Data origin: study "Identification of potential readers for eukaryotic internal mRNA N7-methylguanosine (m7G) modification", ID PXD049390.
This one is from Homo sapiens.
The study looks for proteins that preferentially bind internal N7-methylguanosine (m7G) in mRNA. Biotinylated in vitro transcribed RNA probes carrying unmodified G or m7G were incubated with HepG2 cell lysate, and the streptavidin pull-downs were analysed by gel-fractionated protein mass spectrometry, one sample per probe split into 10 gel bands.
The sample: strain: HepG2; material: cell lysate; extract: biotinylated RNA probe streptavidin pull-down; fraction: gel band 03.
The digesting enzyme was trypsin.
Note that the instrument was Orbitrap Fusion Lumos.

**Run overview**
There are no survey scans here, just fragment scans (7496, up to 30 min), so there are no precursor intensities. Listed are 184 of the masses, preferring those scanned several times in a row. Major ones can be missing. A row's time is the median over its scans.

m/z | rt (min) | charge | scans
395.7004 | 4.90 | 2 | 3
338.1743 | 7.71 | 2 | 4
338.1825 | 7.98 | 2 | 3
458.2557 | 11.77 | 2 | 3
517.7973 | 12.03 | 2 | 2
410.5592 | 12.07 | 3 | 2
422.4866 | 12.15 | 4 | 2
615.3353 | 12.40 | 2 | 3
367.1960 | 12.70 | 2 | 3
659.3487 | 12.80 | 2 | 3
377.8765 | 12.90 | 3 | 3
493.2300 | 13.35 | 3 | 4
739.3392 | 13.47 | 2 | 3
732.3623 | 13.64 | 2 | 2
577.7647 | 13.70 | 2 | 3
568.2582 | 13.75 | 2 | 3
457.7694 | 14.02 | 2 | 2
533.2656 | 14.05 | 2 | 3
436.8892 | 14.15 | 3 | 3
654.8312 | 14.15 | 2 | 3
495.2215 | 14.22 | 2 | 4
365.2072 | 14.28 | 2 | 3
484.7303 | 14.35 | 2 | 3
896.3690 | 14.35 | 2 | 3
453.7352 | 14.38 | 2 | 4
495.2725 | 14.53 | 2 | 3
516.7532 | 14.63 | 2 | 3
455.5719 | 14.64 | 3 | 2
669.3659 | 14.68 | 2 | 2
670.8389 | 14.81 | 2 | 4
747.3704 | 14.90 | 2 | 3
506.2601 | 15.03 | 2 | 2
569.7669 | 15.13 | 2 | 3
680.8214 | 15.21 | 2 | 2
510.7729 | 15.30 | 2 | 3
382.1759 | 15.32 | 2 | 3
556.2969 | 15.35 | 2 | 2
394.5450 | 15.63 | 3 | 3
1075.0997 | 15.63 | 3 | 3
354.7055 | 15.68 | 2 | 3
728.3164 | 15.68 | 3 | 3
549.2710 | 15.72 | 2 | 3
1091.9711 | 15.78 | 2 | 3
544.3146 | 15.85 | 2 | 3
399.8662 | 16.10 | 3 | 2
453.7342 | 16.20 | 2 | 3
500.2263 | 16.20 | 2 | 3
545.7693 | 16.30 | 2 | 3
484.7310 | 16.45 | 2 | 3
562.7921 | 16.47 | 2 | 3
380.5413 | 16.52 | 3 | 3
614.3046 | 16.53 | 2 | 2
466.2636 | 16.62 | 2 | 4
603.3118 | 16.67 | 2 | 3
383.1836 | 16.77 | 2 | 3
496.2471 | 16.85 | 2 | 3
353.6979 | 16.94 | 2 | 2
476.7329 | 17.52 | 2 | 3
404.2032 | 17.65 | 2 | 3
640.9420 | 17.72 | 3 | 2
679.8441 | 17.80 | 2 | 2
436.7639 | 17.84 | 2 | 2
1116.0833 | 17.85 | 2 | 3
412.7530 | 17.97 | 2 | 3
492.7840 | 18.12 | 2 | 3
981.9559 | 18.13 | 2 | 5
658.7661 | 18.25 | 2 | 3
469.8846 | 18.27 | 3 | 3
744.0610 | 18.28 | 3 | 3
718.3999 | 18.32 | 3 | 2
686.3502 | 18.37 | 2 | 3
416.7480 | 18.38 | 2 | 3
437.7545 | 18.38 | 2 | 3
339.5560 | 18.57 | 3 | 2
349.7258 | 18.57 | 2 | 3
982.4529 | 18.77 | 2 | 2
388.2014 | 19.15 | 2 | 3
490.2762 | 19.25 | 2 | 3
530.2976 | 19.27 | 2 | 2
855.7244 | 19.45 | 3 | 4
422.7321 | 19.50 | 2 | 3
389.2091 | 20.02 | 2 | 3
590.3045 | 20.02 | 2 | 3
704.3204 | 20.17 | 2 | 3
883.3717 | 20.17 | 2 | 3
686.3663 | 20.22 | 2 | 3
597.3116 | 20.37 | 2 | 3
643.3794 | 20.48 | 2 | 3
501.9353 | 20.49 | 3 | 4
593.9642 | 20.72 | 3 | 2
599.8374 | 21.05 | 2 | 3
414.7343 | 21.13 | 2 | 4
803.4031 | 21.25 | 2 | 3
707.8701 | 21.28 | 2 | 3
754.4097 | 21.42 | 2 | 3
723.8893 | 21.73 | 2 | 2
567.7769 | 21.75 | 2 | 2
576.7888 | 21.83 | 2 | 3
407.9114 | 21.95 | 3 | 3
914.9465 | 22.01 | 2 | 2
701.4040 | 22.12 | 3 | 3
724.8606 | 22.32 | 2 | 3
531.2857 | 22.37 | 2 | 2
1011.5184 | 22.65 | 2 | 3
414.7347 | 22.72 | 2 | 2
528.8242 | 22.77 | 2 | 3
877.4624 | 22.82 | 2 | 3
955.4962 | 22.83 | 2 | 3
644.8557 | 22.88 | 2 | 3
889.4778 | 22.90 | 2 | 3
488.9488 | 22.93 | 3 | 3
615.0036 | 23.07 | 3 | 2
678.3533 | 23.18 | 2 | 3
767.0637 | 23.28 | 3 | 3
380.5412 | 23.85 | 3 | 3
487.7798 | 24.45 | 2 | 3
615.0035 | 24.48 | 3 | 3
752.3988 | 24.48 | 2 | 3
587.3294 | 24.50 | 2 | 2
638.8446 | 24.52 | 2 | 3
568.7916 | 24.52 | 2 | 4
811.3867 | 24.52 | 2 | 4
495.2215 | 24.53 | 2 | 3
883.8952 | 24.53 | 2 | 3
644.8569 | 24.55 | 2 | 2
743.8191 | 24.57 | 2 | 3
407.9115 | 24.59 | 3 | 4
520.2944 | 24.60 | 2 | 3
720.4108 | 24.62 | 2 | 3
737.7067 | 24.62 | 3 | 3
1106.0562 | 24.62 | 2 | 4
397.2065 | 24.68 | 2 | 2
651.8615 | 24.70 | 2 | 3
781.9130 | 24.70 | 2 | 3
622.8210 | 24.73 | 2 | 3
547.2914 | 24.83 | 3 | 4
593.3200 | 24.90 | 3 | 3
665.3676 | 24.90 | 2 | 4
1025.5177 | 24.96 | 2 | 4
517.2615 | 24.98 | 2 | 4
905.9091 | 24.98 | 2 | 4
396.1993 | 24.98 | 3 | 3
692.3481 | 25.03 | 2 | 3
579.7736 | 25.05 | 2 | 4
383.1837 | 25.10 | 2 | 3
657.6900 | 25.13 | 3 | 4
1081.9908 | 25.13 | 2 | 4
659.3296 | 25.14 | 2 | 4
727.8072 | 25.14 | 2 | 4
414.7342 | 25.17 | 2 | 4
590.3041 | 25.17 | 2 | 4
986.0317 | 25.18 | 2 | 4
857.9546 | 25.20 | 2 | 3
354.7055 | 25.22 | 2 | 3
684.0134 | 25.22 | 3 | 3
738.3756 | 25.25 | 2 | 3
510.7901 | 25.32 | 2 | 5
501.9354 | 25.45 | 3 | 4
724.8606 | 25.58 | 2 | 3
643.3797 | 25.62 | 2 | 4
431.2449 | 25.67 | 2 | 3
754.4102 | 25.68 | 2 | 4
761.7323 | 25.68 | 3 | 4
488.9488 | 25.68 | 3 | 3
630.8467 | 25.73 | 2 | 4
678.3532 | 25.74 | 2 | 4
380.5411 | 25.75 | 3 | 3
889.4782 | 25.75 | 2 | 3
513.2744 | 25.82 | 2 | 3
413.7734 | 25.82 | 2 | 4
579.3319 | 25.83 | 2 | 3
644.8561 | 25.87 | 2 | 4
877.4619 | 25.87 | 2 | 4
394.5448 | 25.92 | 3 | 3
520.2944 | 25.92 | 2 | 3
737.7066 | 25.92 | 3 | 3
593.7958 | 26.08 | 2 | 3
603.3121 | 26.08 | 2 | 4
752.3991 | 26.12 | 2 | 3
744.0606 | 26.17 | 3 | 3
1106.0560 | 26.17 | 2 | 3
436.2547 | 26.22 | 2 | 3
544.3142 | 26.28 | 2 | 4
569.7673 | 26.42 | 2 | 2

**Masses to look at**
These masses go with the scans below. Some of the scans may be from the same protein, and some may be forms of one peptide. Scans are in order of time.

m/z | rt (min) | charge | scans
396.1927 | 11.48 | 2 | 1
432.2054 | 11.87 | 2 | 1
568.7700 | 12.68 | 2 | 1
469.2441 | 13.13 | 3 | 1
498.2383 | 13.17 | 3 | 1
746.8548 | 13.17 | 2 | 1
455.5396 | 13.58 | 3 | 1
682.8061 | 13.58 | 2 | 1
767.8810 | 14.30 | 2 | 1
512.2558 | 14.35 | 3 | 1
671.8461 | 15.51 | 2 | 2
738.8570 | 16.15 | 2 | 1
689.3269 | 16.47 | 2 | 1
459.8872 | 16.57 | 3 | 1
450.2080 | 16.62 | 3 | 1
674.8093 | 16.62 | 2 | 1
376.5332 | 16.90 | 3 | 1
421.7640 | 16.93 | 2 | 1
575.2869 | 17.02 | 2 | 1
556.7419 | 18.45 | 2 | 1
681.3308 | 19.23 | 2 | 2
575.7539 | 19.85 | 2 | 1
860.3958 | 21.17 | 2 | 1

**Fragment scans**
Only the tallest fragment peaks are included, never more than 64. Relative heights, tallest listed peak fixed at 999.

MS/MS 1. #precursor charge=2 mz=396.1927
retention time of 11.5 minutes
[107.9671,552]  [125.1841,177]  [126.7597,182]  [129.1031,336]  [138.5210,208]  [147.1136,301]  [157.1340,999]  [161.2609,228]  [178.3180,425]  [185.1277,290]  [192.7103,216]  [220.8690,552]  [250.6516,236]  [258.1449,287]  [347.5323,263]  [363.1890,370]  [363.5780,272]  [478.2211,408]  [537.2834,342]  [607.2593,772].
Interpreted peaks:
y1: 147.1136
y3: 363.1890
y4: 478.2211
y5: 607.2593
b2: 185.1277
y1-H2O: 129.1031
y2-H2O: 258.1449
a2: 157.1340
Top hit: ALEDSEK - 0.98
Source protein: Zinc finger CCCH domain-containing protein 7B (ZC3H7B, Q9UGR2)

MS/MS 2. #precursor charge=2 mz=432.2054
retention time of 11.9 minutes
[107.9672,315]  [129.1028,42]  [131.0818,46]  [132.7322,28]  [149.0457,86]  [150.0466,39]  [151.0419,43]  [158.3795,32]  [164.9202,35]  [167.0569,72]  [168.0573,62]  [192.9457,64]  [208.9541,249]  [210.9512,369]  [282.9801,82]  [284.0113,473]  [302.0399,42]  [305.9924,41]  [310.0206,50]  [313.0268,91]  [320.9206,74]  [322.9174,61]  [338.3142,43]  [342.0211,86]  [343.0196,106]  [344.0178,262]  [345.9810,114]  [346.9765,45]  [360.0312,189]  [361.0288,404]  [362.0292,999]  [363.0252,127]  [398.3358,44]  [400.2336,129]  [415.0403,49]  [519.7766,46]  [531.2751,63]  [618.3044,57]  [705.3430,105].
Interpreted peaks:
y4: 400.2336
y5: 531.2751
y6: 618.3044
y7: 705.3430
a2: 131.0818
Top hit: ASSSMGAPR - 0.90
Source protein: Zinc finger CCCH domain-containing protein 7B (ZC3H7B, Q9UGR2)

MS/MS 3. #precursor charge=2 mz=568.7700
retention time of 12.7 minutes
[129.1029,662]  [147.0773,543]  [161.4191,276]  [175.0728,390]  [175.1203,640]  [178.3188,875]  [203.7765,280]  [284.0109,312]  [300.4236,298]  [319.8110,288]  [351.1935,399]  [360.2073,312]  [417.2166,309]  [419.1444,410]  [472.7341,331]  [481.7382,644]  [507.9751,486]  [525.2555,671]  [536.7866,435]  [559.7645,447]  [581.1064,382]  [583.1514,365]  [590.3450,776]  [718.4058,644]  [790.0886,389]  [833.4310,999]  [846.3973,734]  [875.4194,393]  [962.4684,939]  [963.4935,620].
Interpreted peaks:
y1: 175.1203
y4: 590.3450
y5: 718.4058
y6: 833.4310
y6++: 417.2166
y7: 962.4684
y7++: 481.7382
y8++: 525.2555
b2: 175.0728
b4: 419.1444
y5-NH3++: 351.1935
y7-H2O++: 472.7341
a2: 147.0773
prec-H2O++: 559.7645
Top hit: SSEDQTWKR - 0.99
Source protein: Zinc finger CCCH domain-containing protein 7B (ZC3H7B, Q9UGR2)

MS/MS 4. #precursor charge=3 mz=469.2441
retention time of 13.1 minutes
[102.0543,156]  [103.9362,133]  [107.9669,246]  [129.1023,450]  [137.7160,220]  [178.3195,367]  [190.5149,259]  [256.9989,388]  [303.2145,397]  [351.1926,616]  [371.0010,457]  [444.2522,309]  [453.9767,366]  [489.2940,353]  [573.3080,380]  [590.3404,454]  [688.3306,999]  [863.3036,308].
Compared with scan 3, the neutral mass is about 269.19 Da heavier. Shared peaks include that scan's y4. Moved by the same mass: that scan's b2 to 444.2522 (b4 here), b4 to 688.3306 (b6 here).
Interpreted peaks:
y2: 303.2145
y3: 489.2940
y4: 590.3404
b4: 444.2522
b5: 573.3080
b6: 688.3306
y5-NH3++: 351.1926
imm. E: 102.0543
Top hit: LRSSEDQTWKR - 0.99
Source protein: Zinc finger CCCH domain-containing protein 7B (ZC3H7B, Q9UGR2)

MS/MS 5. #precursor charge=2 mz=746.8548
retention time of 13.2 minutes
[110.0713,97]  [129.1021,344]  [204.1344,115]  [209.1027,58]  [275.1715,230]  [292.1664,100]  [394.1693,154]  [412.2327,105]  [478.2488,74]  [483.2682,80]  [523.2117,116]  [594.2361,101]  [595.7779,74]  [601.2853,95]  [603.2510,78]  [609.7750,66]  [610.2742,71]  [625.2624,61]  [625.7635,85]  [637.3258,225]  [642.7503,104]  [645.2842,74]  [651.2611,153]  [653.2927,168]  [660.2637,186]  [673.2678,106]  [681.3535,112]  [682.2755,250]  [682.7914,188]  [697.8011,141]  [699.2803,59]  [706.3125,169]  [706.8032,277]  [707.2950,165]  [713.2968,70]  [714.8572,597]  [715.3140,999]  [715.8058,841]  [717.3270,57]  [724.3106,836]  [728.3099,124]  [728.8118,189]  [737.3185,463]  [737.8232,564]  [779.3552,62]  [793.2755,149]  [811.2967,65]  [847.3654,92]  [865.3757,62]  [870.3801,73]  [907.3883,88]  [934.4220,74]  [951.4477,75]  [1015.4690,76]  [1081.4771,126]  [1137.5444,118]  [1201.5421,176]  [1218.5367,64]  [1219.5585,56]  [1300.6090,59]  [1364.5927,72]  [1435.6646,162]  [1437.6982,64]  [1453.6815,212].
Interpreted peaks:
y2: 204.1344
y3: 275.1715
y4: 412.2327
y5: 483.2682
y9: 1015.4690
y10: 1201.5421
y10++: 601.2853
y11: 1364.5927
b2: 292.1664
b3: 478.2488
b8: 1081.4771
b9: 1218.5367
b9++: 609.7750
b10++: 645.2842
y1-H2O: 129.1021
y8-NH3: 870.3801
y10-CH4SO: 1137.5444
y11-CH4SO: 1300.6090
b5-NH3: 717.3270
prec-CH4SO++: 714.8572
imm. H: 110.0713
b9++ M+1: 610.2742
Top hit: KYWQQM(ox)EAHAGK - 0.99
Source protein: Zinc finger CCCH domain-containing protein 7B (ZC3H7B, Q9UGR2)

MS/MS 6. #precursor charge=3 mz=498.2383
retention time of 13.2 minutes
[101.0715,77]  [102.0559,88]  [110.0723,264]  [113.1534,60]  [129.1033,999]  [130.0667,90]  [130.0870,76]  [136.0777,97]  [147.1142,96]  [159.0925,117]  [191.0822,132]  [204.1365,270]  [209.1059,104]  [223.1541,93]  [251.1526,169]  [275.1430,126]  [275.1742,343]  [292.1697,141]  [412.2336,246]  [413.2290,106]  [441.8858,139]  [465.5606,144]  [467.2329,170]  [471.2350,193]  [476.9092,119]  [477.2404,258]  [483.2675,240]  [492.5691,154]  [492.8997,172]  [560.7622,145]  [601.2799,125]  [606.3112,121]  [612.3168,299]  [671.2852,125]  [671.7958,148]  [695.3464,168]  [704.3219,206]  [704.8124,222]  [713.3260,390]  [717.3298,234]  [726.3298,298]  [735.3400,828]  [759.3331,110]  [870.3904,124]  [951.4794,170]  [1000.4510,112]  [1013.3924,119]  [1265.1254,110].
The same neutral mass as scan 5, at another charge and at about the same time. Recurring here: scan 5's b2, y2, y3, y4, y5 and y10++.
Interpreted peaks:
y1: 147.1142
y2: 204.1365
y3: 275.1742
y4: 412.2336
y5: 483.2675
y6: 612.3168
y10++: 601.2799
b2: 292.1697
b4: 606.3112
y1-H2O: 129.1033
y1-NH3: 130.0870
y8-NH3: 870.3904
y9-CH4SO: 951.4794
b2-NH3: 275.1430
prec-CH4SO+++: 476.9092
prec-NH3+++: 492.5691
imm. Q: 101.0715
imm. E: 102.0559
imm. H: 110.0723
imm. Y: 136.0777
imm. W: 159.0925
prec-NH3+++ M+1: 492.8997
Top hit: KYWQQM(ox)EAHAGK - 0.99
Source protein: Zinc finger CCCH domain-containing protein 7B (ZC3H7B, Q9UGR2)

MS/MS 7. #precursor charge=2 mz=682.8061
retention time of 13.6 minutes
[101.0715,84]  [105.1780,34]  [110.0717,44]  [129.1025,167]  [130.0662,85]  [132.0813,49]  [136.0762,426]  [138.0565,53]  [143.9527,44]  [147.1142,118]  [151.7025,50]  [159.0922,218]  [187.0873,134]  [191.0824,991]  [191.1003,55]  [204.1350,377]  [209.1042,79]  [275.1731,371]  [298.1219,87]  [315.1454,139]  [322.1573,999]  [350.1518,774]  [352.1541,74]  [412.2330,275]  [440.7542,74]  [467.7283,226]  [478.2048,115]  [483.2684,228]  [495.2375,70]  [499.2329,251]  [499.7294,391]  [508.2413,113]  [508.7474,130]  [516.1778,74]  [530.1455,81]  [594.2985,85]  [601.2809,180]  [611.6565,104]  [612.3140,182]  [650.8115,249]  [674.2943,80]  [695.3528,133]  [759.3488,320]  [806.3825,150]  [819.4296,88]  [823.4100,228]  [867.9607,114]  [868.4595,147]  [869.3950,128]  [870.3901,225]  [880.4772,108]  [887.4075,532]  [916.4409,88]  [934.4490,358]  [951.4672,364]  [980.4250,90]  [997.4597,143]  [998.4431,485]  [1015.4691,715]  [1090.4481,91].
Compared with scan 6, this peptide measures about 128.10 Da lighter. The peaks in common include scan 6's y1, y2, y3, y4, y5, y6 and y10++. Shifted by that mass: that scan's b4 to 478.2048 (b3 here).
Interpreted peaks:
y1: 147.1142
y2: 204.1350
y3: 275.1731
y4: 412.2330
y5: 483.2684
y6: 612.3140
y7: 759.3488
y8: 887.4075
y9: 1015.4691
y9++: 508.2413
y10++: 601.2809
b2: 350.1518
b3: 478.2048
b8: 1090.4481
y1-H2O: 129.1025
y6-H2O: 594.2985
y7-CH4SO: 695.3528
y8-CH4SO: 823.4100
y8-H2O: 869.3950
y8-NH3: 870.3901
y9-CH4SO: 951.4672
y9-H2O: 997.4597
y9-NH3: 998.4431
y9-H2O++: 499.2329
y9-NH3++: 499.7294
a2: 322.1573
prec-CH4SO++: 650.8115
prec-NH3++: 674.2943
int(AH): 209.1042
int(WQ): 315.1454
imm. Q: 101.0715
imm. H: 110.0717
imm. Y: 136.0762
imm. W: 159.0922
y9++ M+1: 508.7474
Top hit: YWQQM(ox)EAHAGK - 0.99
Source protein: Zinc finger CCCH domain-containing protein 7B (ZC3H7B, Q9UGR2)

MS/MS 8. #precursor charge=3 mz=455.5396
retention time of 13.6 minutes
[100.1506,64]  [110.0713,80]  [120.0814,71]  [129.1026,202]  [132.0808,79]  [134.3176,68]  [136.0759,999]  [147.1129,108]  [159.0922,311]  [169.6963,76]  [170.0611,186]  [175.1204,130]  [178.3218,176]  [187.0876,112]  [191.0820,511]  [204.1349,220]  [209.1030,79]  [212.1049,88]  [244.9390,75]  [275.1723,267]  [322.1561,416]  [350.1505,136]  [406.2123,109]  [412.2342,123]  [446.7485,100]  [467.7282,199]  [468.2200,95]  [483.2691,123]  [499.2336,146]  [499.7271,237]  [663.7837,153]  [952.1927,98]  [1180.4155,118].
Same neutral mass as scan 7, in a different charge state and at about the same time. Shared peaks include that scan's b2, y1, y2, y3, y4 and y5.
Interpreted peaks:
y1: 147.1129
y2: 204.1349
y3: 275.1723
y4: 412.2342
y5: 483.2691
b2: 350.1505
y1-H2O: 129.1026
y9-H2O++: 499.2336
y9-NH3++: 499.7271
a2: 322.1561
int(AH): 209.1030
imm. H: 110.0713
imm. Y: 136.0759
imm. W: 159.0922
Top hit: YWQQM(ox)EAHAGK - 0.98
Source protein: Zinc finger CCCH domain-containing protein 7B (ZC3H7B, Q9UGR2)

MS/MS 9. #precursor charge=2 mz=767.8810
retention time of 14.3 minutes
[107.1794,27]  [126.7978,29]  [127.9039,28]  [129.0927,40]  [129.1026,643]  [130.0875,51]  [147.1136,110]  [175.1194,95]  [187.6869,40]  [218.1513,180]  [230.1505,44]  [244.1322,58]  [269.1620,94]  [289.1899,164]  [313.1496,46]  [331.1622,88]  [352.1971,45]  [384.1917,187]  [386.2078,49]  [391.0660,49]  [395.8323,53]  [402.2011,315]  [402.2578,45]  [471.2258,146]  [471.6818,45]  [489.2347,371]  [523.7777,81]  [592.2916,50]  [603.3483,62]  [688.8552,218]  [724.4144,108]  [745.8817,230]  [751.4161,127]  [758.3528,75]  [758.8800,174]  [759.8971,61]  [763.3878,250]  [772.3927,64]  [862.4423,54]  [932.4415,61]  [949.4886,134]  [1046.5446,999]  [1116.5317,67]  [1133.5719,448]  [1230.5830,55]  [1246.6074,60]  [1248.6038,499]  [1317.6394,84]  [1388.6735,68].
Interpreted peaks:
y1: 147.1136
y2: 218.1513
y3: 289.1899
y6: 603.3483
y7: 763.3878
y8: 862.4423
y9: 949.4886
y10: 1046.5446
y10++: 523.7777
y11: 1133.5719
y12: 1248.6038
y13++: 688.8552
b4: 402.2011
b5: 489.2347
b8: 772.3927
b12: 1246.6074
b13: 1317.6394
b14: 1388.6735
y1-H2O: 129.1026
y1-NH3: 130.0875
y9-NH3: 932.4415
y11-NH3: 1116.5317
y12-H2O: 1230.5830
b3-H2O: 269.1620
b4-H2O: 384.1917
b5-H2O: 471.2258
prec-H2O++: 758.8800
int(TK): 230.1505
int(KD): 244.1322
int(KDS): 331.1622
int(SNLA): 386.2078
Top hit: GTKDSPSVC(cam)SNLAAK - 0.99
Source protein: Zinc finger CCCH domain-containing protein 7B (ZC3H7B, Q9UGR2)

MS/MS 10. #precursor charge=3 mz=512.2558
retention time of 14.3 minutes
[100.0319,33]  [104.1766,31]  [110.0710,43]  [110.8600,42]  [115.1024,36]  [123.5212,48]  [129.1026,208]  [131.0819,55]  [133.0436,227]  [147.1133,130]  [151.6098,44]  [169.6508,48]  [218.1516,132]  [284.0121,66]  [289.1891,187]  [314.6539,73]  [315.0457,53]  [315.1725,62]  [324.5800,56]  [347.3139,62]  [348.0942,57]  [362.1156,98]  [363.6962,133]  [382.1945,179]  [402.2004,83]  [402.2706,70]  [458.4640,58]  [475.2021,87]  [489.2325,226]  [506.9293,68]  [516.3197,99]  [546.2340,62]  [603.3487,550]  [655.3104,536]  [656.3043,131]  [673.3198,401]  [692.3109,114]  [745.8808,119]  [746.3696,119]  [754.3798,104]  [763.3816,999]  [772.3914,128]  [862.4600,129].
Same neutral mass as scan 9, at another charge and at about the same time. Shared peaks include scan 9's b5, b8, y1, y2, y3, y6, y7 and y8.
Interpreted peaks:
y1: 147.1133
y2: 218.1516
y3: 289.1891
y4: 402.2706
y5: 516.3197
y6: 603.3487
y7: 763.3816
y7++: 382.1945
y8: 862.4600
b4: 402.2004
b5: 489.2325
b7: 673.3198
b8: 772.3914
y1-H2O: 129.1026
b7-H2O: 655.3104
b8-H2O: 754.3798
a2: 131.0819
int(C(cam)SN): 362.1156
int(C(cam)SNL): 475.2021
imm. C(cam): 133.0436
Top hit: GTKDSPSVC(cam)SNLAAK - 0.99
Source protein: Zinc finger CCCH domain-containing protein 7B (ZC3H7B, Q9UGR2)

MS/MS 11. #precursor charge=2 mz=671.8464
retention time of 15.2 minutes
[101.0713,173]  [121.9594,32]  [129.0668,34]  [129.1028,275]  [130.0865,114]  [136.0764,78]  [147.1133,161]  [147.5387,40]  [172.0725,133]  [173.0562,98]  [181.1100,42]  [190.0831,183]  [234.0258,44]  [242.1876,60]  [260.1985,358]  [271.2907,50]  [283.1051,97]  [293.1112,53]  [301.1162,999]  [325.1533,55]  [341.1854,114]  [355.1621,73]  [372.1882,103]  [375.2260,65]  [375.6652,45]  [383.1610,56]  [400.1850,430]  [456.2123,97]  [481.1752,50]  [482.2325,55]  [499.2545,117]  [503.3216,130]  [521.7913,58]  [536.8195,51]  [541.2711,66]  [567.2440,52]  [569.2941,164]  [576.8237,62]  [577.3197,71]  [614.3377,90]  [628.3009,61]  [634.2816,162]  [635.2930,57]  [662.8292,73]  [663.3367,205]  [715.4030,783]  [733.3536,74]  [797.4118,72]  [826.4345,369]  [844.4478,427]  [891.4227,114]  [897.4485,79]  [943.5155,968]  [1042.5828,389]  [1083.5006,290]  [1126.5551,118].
Interpreted peaks:
y1: 147.1133
y2: 260.1985
y3: 375.2260
y4: 503.3216
y6: 715.4030
y7: 844.4478
y8: 943.5155
y9: 1042.5828
y9++: 521.7913
y11++: 614.3377
b2: 173.0562
b3: 301.1162
b4: 400.1850
b5: 499.2545
b6: 628.3009
b10: 1083.5006
y1-H2O: 129.1028
y1-NH3: 130.0865
y2-H2O: 242.1876
y7-H2O: 826.4345
y10-H2O++: 576.8237
b3-H2O: 283.1051
b4-NH3: 383.1610
b5-NH3: 482.2325
a4: 372.1882
prec-NH3++: 663.3367
int(PDK): 341.1854
int(PDKD): 456.2123
int(PDKDL): 569.2941
imm. Q: 101.0713
Top hit: N(deam)GQVVEPDKDLK - 0.95
Source protein: Zinc finger CCCH domain-containing protein 7B (ZC3H7B, Q9UGR2)

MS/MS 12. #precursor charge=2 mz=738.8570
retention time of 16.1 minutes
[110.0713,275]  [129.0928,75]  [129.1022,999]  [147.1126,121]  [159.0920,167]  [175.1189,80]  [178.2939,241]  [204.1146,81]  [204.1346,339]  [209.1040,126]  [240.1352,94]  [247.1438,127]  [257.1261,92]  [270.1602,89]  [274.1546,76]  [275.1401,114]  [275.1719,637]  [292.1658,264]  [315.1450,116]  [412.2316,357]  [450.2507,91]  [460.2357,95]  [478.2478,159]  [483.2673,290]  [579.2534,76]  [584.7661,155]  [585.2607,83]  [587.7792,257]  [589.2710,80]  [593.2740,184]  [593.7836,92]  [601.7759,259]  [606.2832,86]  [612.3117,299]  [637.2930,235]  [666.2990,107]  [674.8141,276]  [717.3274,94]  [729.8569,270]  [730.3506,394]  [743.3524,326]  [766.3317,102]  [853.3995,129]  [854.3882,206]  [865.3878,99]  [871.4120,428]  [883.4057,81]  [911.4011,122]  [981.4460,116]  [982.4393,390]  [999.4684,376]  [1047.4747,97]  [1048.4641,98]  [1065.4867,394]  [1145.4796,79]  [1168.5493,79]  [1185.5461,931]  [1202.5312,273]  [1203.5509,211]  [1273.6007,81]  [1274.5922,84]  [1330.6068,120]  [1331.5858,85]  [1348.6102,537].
Relative to scan 6, the neutral mass is about 15.99 Da lighter. The peaks in common include that scan's b2, y1, y2, y3, y4, y5 and y6. Shifted by that mass, divided by the ion's charge: scan 6's y10++ to 593.2740.
Interpreted peaks:
y1: 147.1126
y2: 204.1346
y3: 275.1719
y4: 412.2316
y5: 483.2673
y6: 612.3117
y7: 743.3524
y8: 871.4120
y9: 999.4684
y10: 1185.5461
y10++: 593.2740
y11: 1348.6102
y11++: 674.8141
b2: 292.1658
b3: 478.2478
b8: 1065.4867
b9: 1202.5312
b9++: 601.7759
b10++: 637.2930
b11: 1330.6068
y1-H2O: 129.1022
y8-H2O: 853.3995
y8-NH3: 854.3882
y9-NH3: 982.4393
y10-NH3++: 584.7661
y11-NH3: 1331.5858
y11-NH3++: 666.2990
b2-H2O: 274.1546
b2-NH3: 275.1401
b3-H2O: 460.2357
b4-NH3: 589.2710
b8-H2O: 1047.4747
b8-NH3: 1048.4641
a3: 450.2507
prec-H2O++: 729.8569
prec-NH3++: 730.3506
int(AH): 209.1040
int(QQ): 257.1261
int(WQ): 315.1450
imm. H: 110.0713
imm. W: 159.0920
Top hit: KYWQQMEAHAGK - 0.99
Source protein: Zinc finger CCCH domain-containing protein 7B (ZC3H7B, Q9UGR2)

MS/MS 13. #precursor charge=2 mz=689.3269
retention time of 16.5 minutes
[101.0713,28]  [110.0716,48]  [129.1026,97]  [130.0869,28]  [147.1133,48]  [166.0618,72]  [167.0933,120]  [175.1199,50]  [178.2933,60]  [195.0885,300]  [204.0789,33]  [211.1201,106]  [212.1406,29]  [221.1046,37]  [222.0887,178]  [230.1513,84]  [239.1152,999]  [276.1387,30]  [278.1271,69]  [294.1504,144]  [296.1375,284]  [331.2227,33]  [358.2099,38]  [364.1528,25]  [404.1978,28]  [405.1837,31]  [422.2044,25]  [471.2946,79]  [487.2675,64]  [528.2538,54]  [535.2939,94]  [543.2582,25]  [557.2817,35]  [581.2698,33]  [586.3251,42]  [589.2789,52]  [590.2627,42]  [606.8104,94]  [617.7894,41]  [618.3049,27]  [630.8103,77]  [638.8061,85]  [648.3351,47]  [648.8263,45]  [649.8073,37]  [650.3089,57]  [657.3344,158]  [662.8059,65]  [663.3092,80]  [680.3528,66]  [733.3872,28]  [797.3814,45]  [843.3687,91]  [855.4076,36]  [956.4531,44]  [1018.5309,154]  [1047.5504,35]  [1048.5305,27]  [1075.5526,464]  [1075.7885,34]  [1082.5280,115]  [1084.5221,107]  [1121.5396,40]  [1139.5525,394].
Interpreted peaks:
y1: 147.1133
y2: 294.1504
y3: 422.2044
y4: 535.2939
y6: 797.3814
y9: 1082.5280
y10: 1139.5525
y11++: 638.8061
b2: 239.1152
b3: 296.1375
b6: 581.2698
b8: 843.3687
b9: 956.4531
b10: 1084.5221
y1-H2O: 129.1026
y1-NH3: 130.0869
y2-CH4SO: 230.1513
y2-H2O: 276.1387
y3-CH4SO: 358.2099
y3-H2O: 404.1978
y3-NH3: 405.1837
y4-CH4SO: 471.2946
y5-CH4SO: 586.3251
y6-CH4SO: 733.3872
y9-CH4SO: 1018.5309
y10-CH4SO: 1075.5526
y10-H2O: 1121.5396
y11-CH4SO++: 606.8104
b2-H2O: 221.1046
b3-H2O: 278.1271
a2: 211.1201
prec-CH4SO++: 657.3344
int(HG-CO): 167.0933
int(HG): 195.0885
int(TFD): 364.1528
imm. Q: 101.0713
imm. H: 110.0716
Top hit: THGPSTFDLQM(ox)K - 0.99
Source protein: Zinc finger CCCH domain-containing protein 7B (ZC3H7B, Q9UGR2)

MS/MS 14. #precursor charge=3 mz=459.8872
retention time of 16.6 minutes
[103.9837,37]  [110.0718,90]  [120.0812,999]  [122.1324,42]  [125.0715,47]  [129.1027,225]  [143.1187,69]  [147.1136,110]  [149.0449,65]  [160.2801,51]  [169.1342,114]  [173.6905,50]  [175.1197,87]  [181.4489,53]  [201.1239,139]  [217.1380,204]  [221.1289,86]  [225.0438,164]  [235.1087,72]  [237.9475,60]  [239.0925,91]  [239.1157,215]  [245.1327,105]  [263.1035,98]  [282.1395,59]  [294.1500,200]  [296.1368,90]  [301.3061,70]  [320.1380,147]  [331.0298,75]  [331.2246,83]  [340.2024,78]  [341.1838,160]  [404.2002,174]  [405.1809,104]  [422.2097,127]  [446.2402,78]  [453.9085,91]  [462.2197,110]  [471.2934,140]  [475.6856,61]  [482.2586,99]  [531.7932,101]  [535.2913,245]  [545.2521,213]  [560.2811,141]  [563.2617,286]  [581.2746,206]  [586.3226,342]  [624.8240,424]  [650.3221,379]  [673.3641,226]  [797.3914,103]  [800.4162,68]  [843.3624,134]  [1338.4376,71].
The same neutral mass as scan 13, in a different charge state and at about the same time. Recurring here: that scan's b3, b6, b8, y1, y2, y3, y4 and y6.
Interpreted peaks:
y1: 147.1136
y2: 294.1500
y3: 422.2097
y4: 535.2913
y5: 650.3221
y6: 797.3914
b2: 239.1157
b3: 296.1368
b6: 581.2746
b8: 843.3624
y1-H2O: 129.1027
y3-H2O: 404.2002
y3-NH3: 405.1809
y4-CH4SO: 471.2934
y5-CH4SO: 586.3226
b6-H2O: 563.2617
int(FD-CO): 235.1087
int(FD): 263.1035
imm. H: 110.0718
imm. F: 120.0812
Top hit: THGPSTFDLQM(ox)K - 0.99
Source protein: Zinc finger CCCH domain-containing protein 7B (ZC3H7B, Q9UGR2)

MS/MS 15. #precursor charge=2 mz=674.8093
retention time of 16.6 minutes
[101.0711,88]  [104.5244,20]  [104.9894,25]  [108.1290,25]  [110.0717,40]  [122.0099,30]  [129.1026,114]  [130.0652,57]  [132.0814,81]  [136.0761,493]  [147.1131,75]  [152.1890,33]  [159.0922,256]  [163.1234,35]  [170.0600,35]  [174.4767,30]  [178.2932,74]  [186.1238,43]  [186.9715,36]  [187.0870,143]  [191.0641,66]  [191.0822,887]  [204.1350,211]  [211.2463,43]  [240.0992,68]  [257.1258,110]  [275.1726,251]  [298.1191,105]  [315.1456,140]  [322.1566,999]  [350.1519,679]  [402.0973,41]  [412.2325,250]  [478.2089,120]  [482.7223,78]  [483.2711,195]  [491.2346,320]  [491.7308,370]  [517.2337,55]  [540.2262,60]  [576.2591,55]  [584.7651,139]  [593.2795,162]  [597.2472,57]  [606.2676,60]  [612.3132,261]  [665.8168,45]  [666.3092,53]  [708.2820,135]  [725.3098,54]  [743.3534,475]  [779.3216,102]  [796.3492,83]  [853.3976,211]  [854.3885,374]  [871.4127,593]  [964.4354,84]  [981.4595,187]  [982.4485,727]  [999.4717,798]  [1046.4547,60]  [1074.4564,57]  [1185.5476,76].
Relative to scan 8, the neutral mass is about 15.99 Da lighter. The peaks in common include scan 8's b2, y1, y2, y3, y4 and y5.
Interpreted peaks:
y1: 147.1131
y2: 204.1350
y3: 275.1726
y4: 412.2325
y5: 483.2711
y6: 612.3132
y7: 743.3534
y8: 871.4127
y9: 999.4717
y10: 1185.5476
y10++: 593.2795
b2: 350.1519
b3: 478.2089
b4: 606.2676
b8: 1074.4564
y1-H2O: 129.1026
y2-H2O: 186.1238
y8-H2O: 853.3976
y8-NH3: 854.3885
y9-H2O: 981.4595
y9-NH3: 982.4485
y9-H2O++: 491.2346
y9-NH3++: 491.7308
y10-NH3++: 584.7651
a2: 322.1566
a8: 1046.4547
int(QQ): 257.1258
int(WQ): 315.1456
imm. Q: 101.0711
imm. H: 110.0717
imm. Y: 136.0761
imm. W: 159.0922
Top hit: YWQQMEAHAGK - 0.99
Source protein: Zinc finger CCCH domain-containing protein 7B (ZC3H7B, Q9UGR2)

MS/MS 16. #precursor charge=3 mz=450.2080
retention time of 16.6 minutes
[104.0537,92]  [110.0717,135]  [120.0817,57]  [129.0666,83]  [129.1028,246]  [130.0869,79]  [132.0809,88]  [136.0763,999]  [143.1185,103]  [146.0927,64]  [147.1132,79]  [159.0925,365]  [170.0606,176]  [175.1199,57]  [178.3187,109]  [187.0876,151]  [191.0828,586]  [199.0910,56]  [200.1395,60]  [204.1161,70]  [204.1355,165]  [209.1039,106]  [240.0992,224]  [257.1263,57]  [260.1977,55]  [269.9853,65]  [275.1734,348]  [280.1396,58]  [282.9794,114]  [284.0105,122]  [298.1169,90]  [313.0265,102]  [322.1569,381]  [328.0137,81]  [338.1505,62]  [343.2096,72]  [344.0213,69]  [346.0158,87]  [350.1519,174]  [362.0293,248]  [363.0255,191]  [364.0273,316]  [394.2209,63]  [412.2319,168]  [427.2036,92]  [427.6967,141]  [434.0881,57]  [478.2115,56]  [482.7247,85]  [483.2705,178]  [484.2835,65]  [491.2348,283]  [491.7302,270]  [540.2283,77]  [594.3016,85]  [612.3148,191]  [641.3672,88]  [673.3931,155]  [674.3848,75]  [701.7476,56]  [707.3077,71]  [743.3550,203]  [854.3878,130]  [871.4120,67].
Same neutral mass as scan 15, at another charge and at about the same time. Shared peaks include scan 15's y1, y2, y3, y4, y5, y6, y7 and y8.
Interpreted peaks:
y1: 147.1132
y2: 204.1355
y3: 275.1734
y4: 412.2319
y5: 483.2705
y6: 612.3148
y7: 743.3550
y8: 871.4120
b2: 350.1519
b3: 478.2115
y1-H2O: 129.1028
y1-NH3: 130.0869
y4-H2O: 394.2209
y6-H2O: 594.3016
y8-NH3: 854.3878
y8-H2O++: 427.2036
y8-NH3++: 427.6967
y9-H2O++: 491.2348
y9-NH3++: 491.7302
a2: 322.1569
int(AG): 129.0666
int(AH): 209.1039
int(QQ): 257.1263
int(AHA): 280.1396
int(EAH): 338.1505
imm. M: 104.0537
imm. H: 110.0717
imm. Y: 136.0763
imm. W: 159.0925
Top hit: YWQQMEAHAGK - 0.99
Source protein: Zinc finger CCCH domain-containing protein 7B (ZC3H7B, Q9UGR2)

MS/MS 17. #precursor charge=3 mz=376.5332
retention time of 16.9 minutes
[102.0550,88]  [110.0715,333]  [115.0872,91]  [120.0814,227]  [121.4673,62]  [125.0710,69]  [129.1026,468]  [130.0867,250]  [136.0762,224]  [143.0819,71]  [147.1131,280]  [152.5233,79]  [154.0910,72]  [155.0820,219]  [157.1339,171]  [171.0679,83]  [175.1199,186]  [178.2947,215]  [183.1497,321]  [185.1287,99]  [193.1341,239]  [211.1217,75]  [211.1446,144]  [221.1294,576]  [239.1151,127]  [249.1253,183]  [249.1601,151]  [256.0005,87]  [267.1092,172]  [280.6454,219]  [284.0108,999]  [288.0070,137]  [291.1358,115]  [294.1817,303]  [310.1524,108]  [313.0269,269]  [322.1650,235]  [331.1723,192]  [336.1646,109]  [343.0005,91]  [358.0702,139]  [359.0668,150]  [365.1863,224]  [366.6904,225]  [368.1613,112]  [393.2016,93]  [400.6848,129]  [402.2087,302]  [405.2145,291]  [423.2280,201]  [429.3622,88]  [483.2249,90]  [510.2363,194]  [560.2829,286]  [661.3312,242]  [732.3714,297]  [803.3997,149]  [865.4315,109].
Interpreted peaks:
y1: 147.1131
y2: 294.1817
y3: 423.2280
y4: 560.2829
y4++: 280.6454
y5: 661.3312
y5++: 331.1723
y6: 732.3714
y6++: 366.6904
y7: 803.3997
y7++: 402.2087
y1-H2O: 129.1026
y1-NH3: 130.0867
y3-H2O: 405.2145
y5-H2O++: 322.1650
y7-H2O++: 393.2016
int(ATH): 310.1524
imm. E: 102.0550
imm. H: 110.0715
imm. F: 120.0814
Top hit: NPLAATHEFK - 0.99
Source protein: Zinc finger CCCH domain-containing protein 7B (ZC3H7B, Q9UGR2)

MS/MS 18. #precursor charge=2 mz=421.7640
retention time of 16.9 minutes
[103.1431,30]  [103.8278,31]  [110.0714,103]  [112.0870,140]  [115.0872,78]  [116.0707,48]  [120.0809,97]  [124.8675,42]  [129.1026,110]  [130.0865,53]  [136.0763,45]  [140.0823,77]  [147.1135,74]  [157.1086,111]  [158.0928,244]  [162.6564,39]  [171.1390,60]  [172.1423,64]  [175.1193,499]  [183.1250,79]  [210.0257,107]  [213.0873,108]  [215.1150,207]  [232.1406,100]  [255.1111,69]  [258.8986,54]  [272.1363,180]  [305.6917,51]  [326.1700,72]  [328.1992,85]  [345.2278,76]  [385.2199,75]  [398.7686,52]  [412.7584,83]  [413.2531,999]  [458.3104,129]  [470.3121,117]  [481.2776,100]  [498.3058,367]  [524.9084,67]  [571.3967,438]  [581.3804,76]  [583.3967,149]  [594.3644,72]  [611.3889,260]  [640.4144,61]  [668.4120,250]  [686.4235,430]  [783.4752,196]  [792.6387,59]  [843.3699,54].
Interpreted peaks:
y1: 175.1193
y2: 232.1406
y3: 345.2278
y4: 458.3104
y5: 571.3967
y6: 686.4235
b2: 272.1363
b3: 385.2199
b4: 498.3058
b5: 611.3889
b6: 668.4120
y1-H2O: 157.1086
y1-NH3: 158.0928
y2-NH3: 215.1150
y3-NH3: 328.1992
b2-NH3: 255.1111
b4-NH3: 481.2776
b5-NH3: 594.3644
a4: 470.3121
a5: 583.3967
a6: 640.4144
prec-H2O++: 412.7584
prec-NH3++: 413.2531
imm. R-NH3: 112.0870
Top hit: RDILLGR - 0.99
Source protein: Zinc finger CCCH domain-containing protein 7B (ZC3H7B, Q9UGR2) (or a close relative)

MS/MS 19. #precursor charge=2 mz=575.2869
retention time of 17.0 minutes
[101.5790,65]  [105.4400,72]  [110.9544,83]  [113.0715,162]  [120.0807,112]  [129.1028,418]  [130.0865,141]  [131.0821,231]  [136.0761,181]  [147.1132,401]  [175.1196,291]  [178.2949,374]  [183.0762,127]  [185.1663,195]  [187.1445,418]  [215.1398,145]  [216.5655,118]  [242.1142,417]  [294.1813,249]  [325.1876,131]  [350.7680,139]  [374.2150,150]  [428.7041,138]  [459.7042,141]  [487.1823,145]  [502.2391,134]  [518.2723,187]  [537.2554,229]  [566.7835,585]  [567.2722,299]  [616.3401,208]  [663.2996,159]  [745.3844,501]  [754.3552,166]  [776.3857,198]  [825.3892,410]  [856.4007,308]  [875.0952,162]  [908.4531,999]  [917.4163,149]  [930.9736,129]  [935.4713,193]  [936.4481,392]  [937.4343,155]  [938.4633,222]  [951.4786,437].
Relative to scan 17, this peptide measures about 21.98 Da heavier. The peaks in common include that scan's y1 and y2. Moved by the same mass: that scan's y6 to 754.3552, y7 to 825.3892.
Interpreted peaks:
y1: 147.1132
y2: 294.1813
y6: 754.3552
y7: 825.3892
y8: 938.4633
y9++: 518.2723
b3: 325.1876
b8: 856.4007
b8++: 428.7041
b9++: 502.2391
y1-H2O: 129.1028
y1-NH3: 130.0865
prec-NH3++: 566.7835
imm. F: 120.0807
Top hit: NPLAATHEFK, carrying a sodium ion in place of a proton (+21.982 Da) at an undetermined site - 0.90
Source protein: Zinc finger CCCH domain-containing protein 7B (ZC3H7B, Q9UGR2)

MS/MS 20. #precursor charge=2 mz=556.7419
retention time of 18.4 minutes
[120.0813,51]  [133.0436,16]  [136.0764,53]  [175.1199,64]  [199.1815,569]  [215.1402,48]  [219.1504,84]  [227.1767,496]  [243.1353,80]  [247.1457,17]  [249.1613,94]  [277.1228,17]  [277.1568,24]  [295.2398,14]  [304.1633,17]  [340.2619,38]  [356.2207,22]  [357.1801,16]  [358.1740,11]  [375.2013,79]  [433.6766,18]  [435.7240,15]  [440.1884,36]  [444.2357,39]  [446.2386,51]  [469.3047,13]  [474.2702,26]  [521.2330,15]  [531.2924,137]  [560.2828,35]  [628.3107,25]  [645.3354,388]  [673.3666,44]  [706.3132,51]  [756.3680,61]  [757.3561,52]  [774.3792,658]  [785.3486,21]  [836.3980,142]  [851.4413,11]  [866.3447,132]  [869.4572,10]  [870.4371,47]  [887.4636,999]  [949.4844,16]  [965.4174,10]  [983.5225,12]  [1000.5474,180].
Interpreted peaks:
y1: 175.1199
y3: 521.2330
y5: 706.3132
y6: 866.3447
y6++: 433.6766
y7: 965.4174
b2: 247.1457
a2: 219.1504
imm. F: 120.0813
imm. C(cam): 133.0436
Top hit: FVC(cam)GQC(cam)WR - 0.90
Source protein: Zinc finger CCCH domain-containing protein 7B (ZC3H7B, Q9UGR2)
Looks chimeric with: ILIENGVAER (2+, m/z 557.32): b2 227.1767, y2 304.1633, b3 340.2619, y3 375.2013, b4 469.3047, y4 474.2702, y5 531.2924, y6 645.3354, y7 774.3792, y8 887.4636, y9 1000.5474

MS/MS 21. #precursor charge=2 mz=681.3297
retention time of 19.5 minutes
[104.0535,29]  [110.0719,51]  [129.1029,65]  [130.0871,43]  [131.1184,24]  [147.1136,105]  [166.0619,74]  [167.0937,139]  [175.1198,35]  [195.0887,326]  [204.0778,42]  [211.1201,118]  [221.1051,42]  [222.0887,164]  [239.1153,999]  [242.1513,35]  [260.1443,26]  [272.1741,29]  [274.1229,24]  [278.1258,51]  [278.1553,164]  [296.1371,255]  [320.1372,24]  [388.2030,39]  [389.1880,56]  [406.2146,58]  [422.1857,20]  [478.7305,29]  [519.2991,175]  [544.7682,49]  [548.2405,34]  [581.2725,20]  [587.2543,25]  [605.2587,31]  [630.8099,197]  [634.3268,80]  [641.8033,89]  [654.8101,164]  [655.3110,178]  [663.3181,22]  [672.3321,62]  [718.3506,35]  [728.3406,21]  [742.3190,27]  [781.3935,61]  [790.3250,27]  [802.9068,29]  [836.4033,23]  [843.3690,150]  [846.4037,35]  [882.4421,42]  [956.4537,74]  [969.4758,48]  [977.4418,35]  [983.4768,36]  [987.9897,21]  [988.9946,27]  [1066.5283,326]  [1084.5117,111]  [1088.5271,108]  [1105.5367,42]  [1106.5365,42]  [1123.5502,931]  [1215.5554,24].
Relative to scan 13, the neutral mass is about 15.99 Da lighter. The peaks in common include that scan's b2, b3, b6, b8, b9, b10 and y1. Moved by the same mass: scan 13's y2 to 278.1553, y3 to 406.2146, y4 to 519.2991, y6 to 781.3935, y9 to 1066.5283.
Interpreted peaks:
y1: 147.1136
y2: 278.1553
y3: 406.2146
y4: 519.2991
y5: 634.3268
y6: 781.3935
y7: 882.4421
y8: 969.4758
y9: 1066.5283
y10: 1123.5502
y11++: 630.8099
b2: 239.1153
b3: 296.1371
b6: 581.2725
b7: 728.3406
b8: 843.3690
b8++: 422.1857
b9: 956.4537
b9++: 478.7305
b10: 1084.5117
b11: 1215.5554
y1-H2O: 129.1029
y1-NH3: 130.0871
y2-H2O: 260.1443
y3-H2O: 388.2030
y3-NH3: 389.1880
y10-H2O: 1105.5367
b2-H2O: 221.1051
b3-H2O: 278.1258
a2: 211.1201
prec-H2O++: 672.3321
int(HG-CO): 167.0937
int(HG): 195.0887
int(LQ): 242.1513
int(PSTFD): 548.2405
imm. M: 104.0535
imm. H: 110.0719
y10-H2O M+1: 1106.5365
Top hit: THGPSTFDLQMK - 0.99
Source protein: Zinc finger CCCH domain-containing protein 7B (ZC3H7B, Q9UGR2)

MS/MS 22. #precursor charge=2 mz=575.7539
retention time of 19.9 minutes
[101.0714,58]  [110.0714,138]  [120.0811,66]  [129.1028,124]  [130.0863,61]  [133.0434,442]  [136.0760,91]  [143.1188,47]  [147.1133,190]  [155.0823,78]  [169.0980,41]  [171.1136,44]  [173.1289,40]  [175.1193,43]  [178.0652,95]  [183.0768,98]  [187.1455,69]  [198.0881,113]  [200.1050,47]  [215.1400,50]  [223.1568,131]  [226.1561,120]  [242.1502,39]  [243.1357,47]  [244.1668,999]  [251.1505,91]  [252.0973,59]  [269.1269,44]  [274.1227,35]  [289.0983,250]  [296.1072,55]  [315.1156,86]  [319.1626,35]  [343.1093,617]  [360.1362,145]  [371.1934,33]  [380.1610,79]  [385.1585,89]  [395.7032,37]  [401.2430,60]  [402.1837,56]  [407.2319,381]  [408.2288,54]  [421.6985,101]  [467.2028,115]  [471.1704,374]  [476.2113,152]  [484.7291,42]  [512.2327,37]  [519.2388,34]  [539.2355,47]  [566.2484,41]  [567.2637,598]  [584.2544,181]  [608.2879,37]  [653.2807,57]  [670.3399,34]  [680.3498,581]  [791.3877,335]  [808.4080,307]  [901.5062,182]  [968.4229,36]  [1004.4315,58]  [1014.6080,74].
Interpreted peaks:
y1: 147.1133
y2: 244.1668
y3: 407.2319
y4: 567.2637
y5: 680.3498
y6: 808.4080
y7++: 484.7291
b2: 183.0768
b3: 343.1093
b4: 471.1704
b5: 584.2544
y1-H2O: 129.1028
y1-NH3: 130.0863
y2-H2O: 226.1561
y6-NH3: 791.3877
y7-NH3++: 476.2113
b5-H2O: 566.2484
a2: 155.0823
a3: 315.1156
int(QL): 242.1502
int(LC(cam)): 274.1227
int(C(cam)Q): 289.0983
int(AC(cam)Q): 360.1362
int(C(cam)QL): 402.1837
imm. Q: 101.0714
imm. C(cam): 133.0434
imm. Y: 136.0760
Top hit: (pyro)-QAC(cam)QLC(cam)YPK - 0.99
Source protein: Zinc finger CCCH domain-containing protein 7B (ZC3H7B, Q9UGR2)

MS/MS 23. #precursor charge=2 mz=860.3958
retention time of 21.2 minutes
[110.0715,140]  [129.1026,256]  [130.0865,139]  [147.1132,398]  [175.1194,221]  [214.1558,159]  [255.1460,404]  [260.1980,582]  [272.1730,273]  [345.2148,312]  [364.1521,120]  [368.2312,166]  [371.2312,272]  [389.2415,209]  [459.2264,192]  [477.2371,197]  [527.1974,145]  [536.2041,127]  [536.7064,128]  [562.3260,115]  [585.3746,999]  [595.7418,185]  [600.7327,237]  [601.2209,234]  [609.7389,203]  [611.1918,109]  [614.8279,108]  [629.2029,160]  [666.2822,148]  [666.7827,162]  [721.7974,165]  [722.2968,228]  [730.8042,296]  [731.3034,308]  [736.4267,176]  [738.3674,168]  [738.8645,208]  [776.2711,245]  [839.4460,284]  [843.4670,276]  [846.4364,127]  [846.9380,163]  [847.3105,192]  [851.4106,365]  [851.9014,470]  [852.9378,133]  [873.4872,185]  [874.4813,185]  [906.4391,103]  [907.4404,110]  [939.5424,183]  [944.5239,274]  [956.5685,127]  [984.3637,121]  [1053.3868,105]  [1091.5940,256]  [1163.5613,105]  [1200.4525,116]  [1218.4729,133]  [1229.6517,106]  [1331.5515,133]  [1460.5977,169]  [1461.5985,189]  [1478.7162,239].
Interpreted peaks:
y1: 147.1132
y2: 260.1980
y3: 389.2415
y6: 736.4267
y7: 873.4872
y8: 944.5239
y9: 1091.5940
y10++: 614.8279
y12++: 738.3674
b5: 629.2029
b6: 776.2711
b7: 847.3105
b8: 984.3637
b9++: 536.2041
b10: 1218.4729
b10++: 609.7389
b11: 1331.5515
b11++: 666.2822
b12: 1460.5977
b12++: 730.8042
y1-H2O: 129.1026
y1-NH3: 130.0865
y3-H2O: 371.2312
b5-H2O: 611.1918
b9-H2O: 1053.3868
b9-H2O++: 527.1974
b10-H2O: 1200.4525
b10-H2O++: 600.7327
b12-H2O++: 721.7974
int(SFIE): 477.2371
imm. H: 110.0715
b9++ M+1: 536.7064
b11++ M+1: 666.7827
b12-H2O++ M+1: 722.2968
b12++ M+1: 731.3034
y12++ M+1: 738.8645
b12 M+1: 1461.5985
Top hit: EDSC(cam)HFAHSFIELK - 0.99
Source protein: Zinc finger CCCH domain-containing protein 7B (ZC3H7B, Q9UGR2)

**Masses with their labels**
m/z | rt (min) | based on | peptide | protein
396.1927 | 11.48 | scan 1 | ALEDSEK | ZC3H7B
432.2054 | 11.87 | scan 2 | ASSSMGAPR | ZC3H7B
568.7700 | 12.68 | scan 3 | SSEDQTWKR | ZC3H7B
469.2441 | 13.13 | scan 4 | LRSSEDQTWKR | ZC3H7B
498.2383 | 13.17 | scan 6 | KYWQQM(ox)EAHAGK | ZC3H7B
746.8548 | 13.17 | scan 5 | KYWQQM(ox)EAHAGK | ZC3H7B
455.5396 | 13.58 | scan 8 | YWQQM(ox)EAHAGK | ZC3H7B
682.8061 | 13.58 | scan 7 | YWQQM(ox)EAHAGK | ZC3H7B
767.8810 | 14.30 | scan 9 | GTKDSPSVC(cam)SNLAAK | ZC3H7B
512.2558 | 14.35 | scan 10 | GTKDSPSVC(cam)SNLAAK | ZC3H7B
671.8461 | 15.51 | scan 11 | N(deam)GQVVEPDKDLK | ZC3H7B
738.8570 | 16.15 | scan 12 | KYWQQMEAHAGK | ZC3H7B
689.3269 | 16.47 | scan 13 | THGPSTFDLQM(ox)K | ZC3H7B
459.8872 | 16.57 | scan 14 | THGPSTFDLQM(ox)K | ZC3H7B
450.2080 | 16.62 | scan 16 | YWQQMEAHAGK | ZC3H7B
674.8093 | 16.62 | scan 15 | YWQQMEAHAGK | ZC3H7B
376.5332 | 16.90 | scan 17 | NPLAATHEFK | ZC3H7B
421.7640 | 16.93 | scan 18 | RDILLGR | ZC3H7B (or a close relative)
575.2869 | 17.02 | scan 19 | NPLAATHEFK, carrying a sodium ion in place of a proton (+21.982 Da) at an undetermined site | ZC3H7B
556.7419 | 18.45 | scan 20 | FVC(cam)GQC(cam)WR | ZC3H7B
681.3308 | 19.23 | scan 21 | THGPSTFDLQMK | ZC3H7B
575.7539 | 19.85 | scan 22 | (pyro)-QAC(cam)QLC(cam)YPK | ZC3H7B
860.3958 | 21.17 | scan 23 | EDSC(cam)HFAHSFIELK | ZC3H7B

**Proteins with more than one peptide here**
- Scans 1, 2, 3, 4, 5, 6, 7, 8, 9, 10, 11, 12, 13, 14, 15, 16, 17, 18, 19, 20, 21, 22 and 23: 14 peptides of Zinc finger CCCH domain-containing protein 7B (ZC3H7B, Q9UGR2). These scans cover residues 101-107, 413-431, 451-468, 568-582, 628-641 and 662-714 of its 977 residues. 1 of the peptides could also come from a close relative.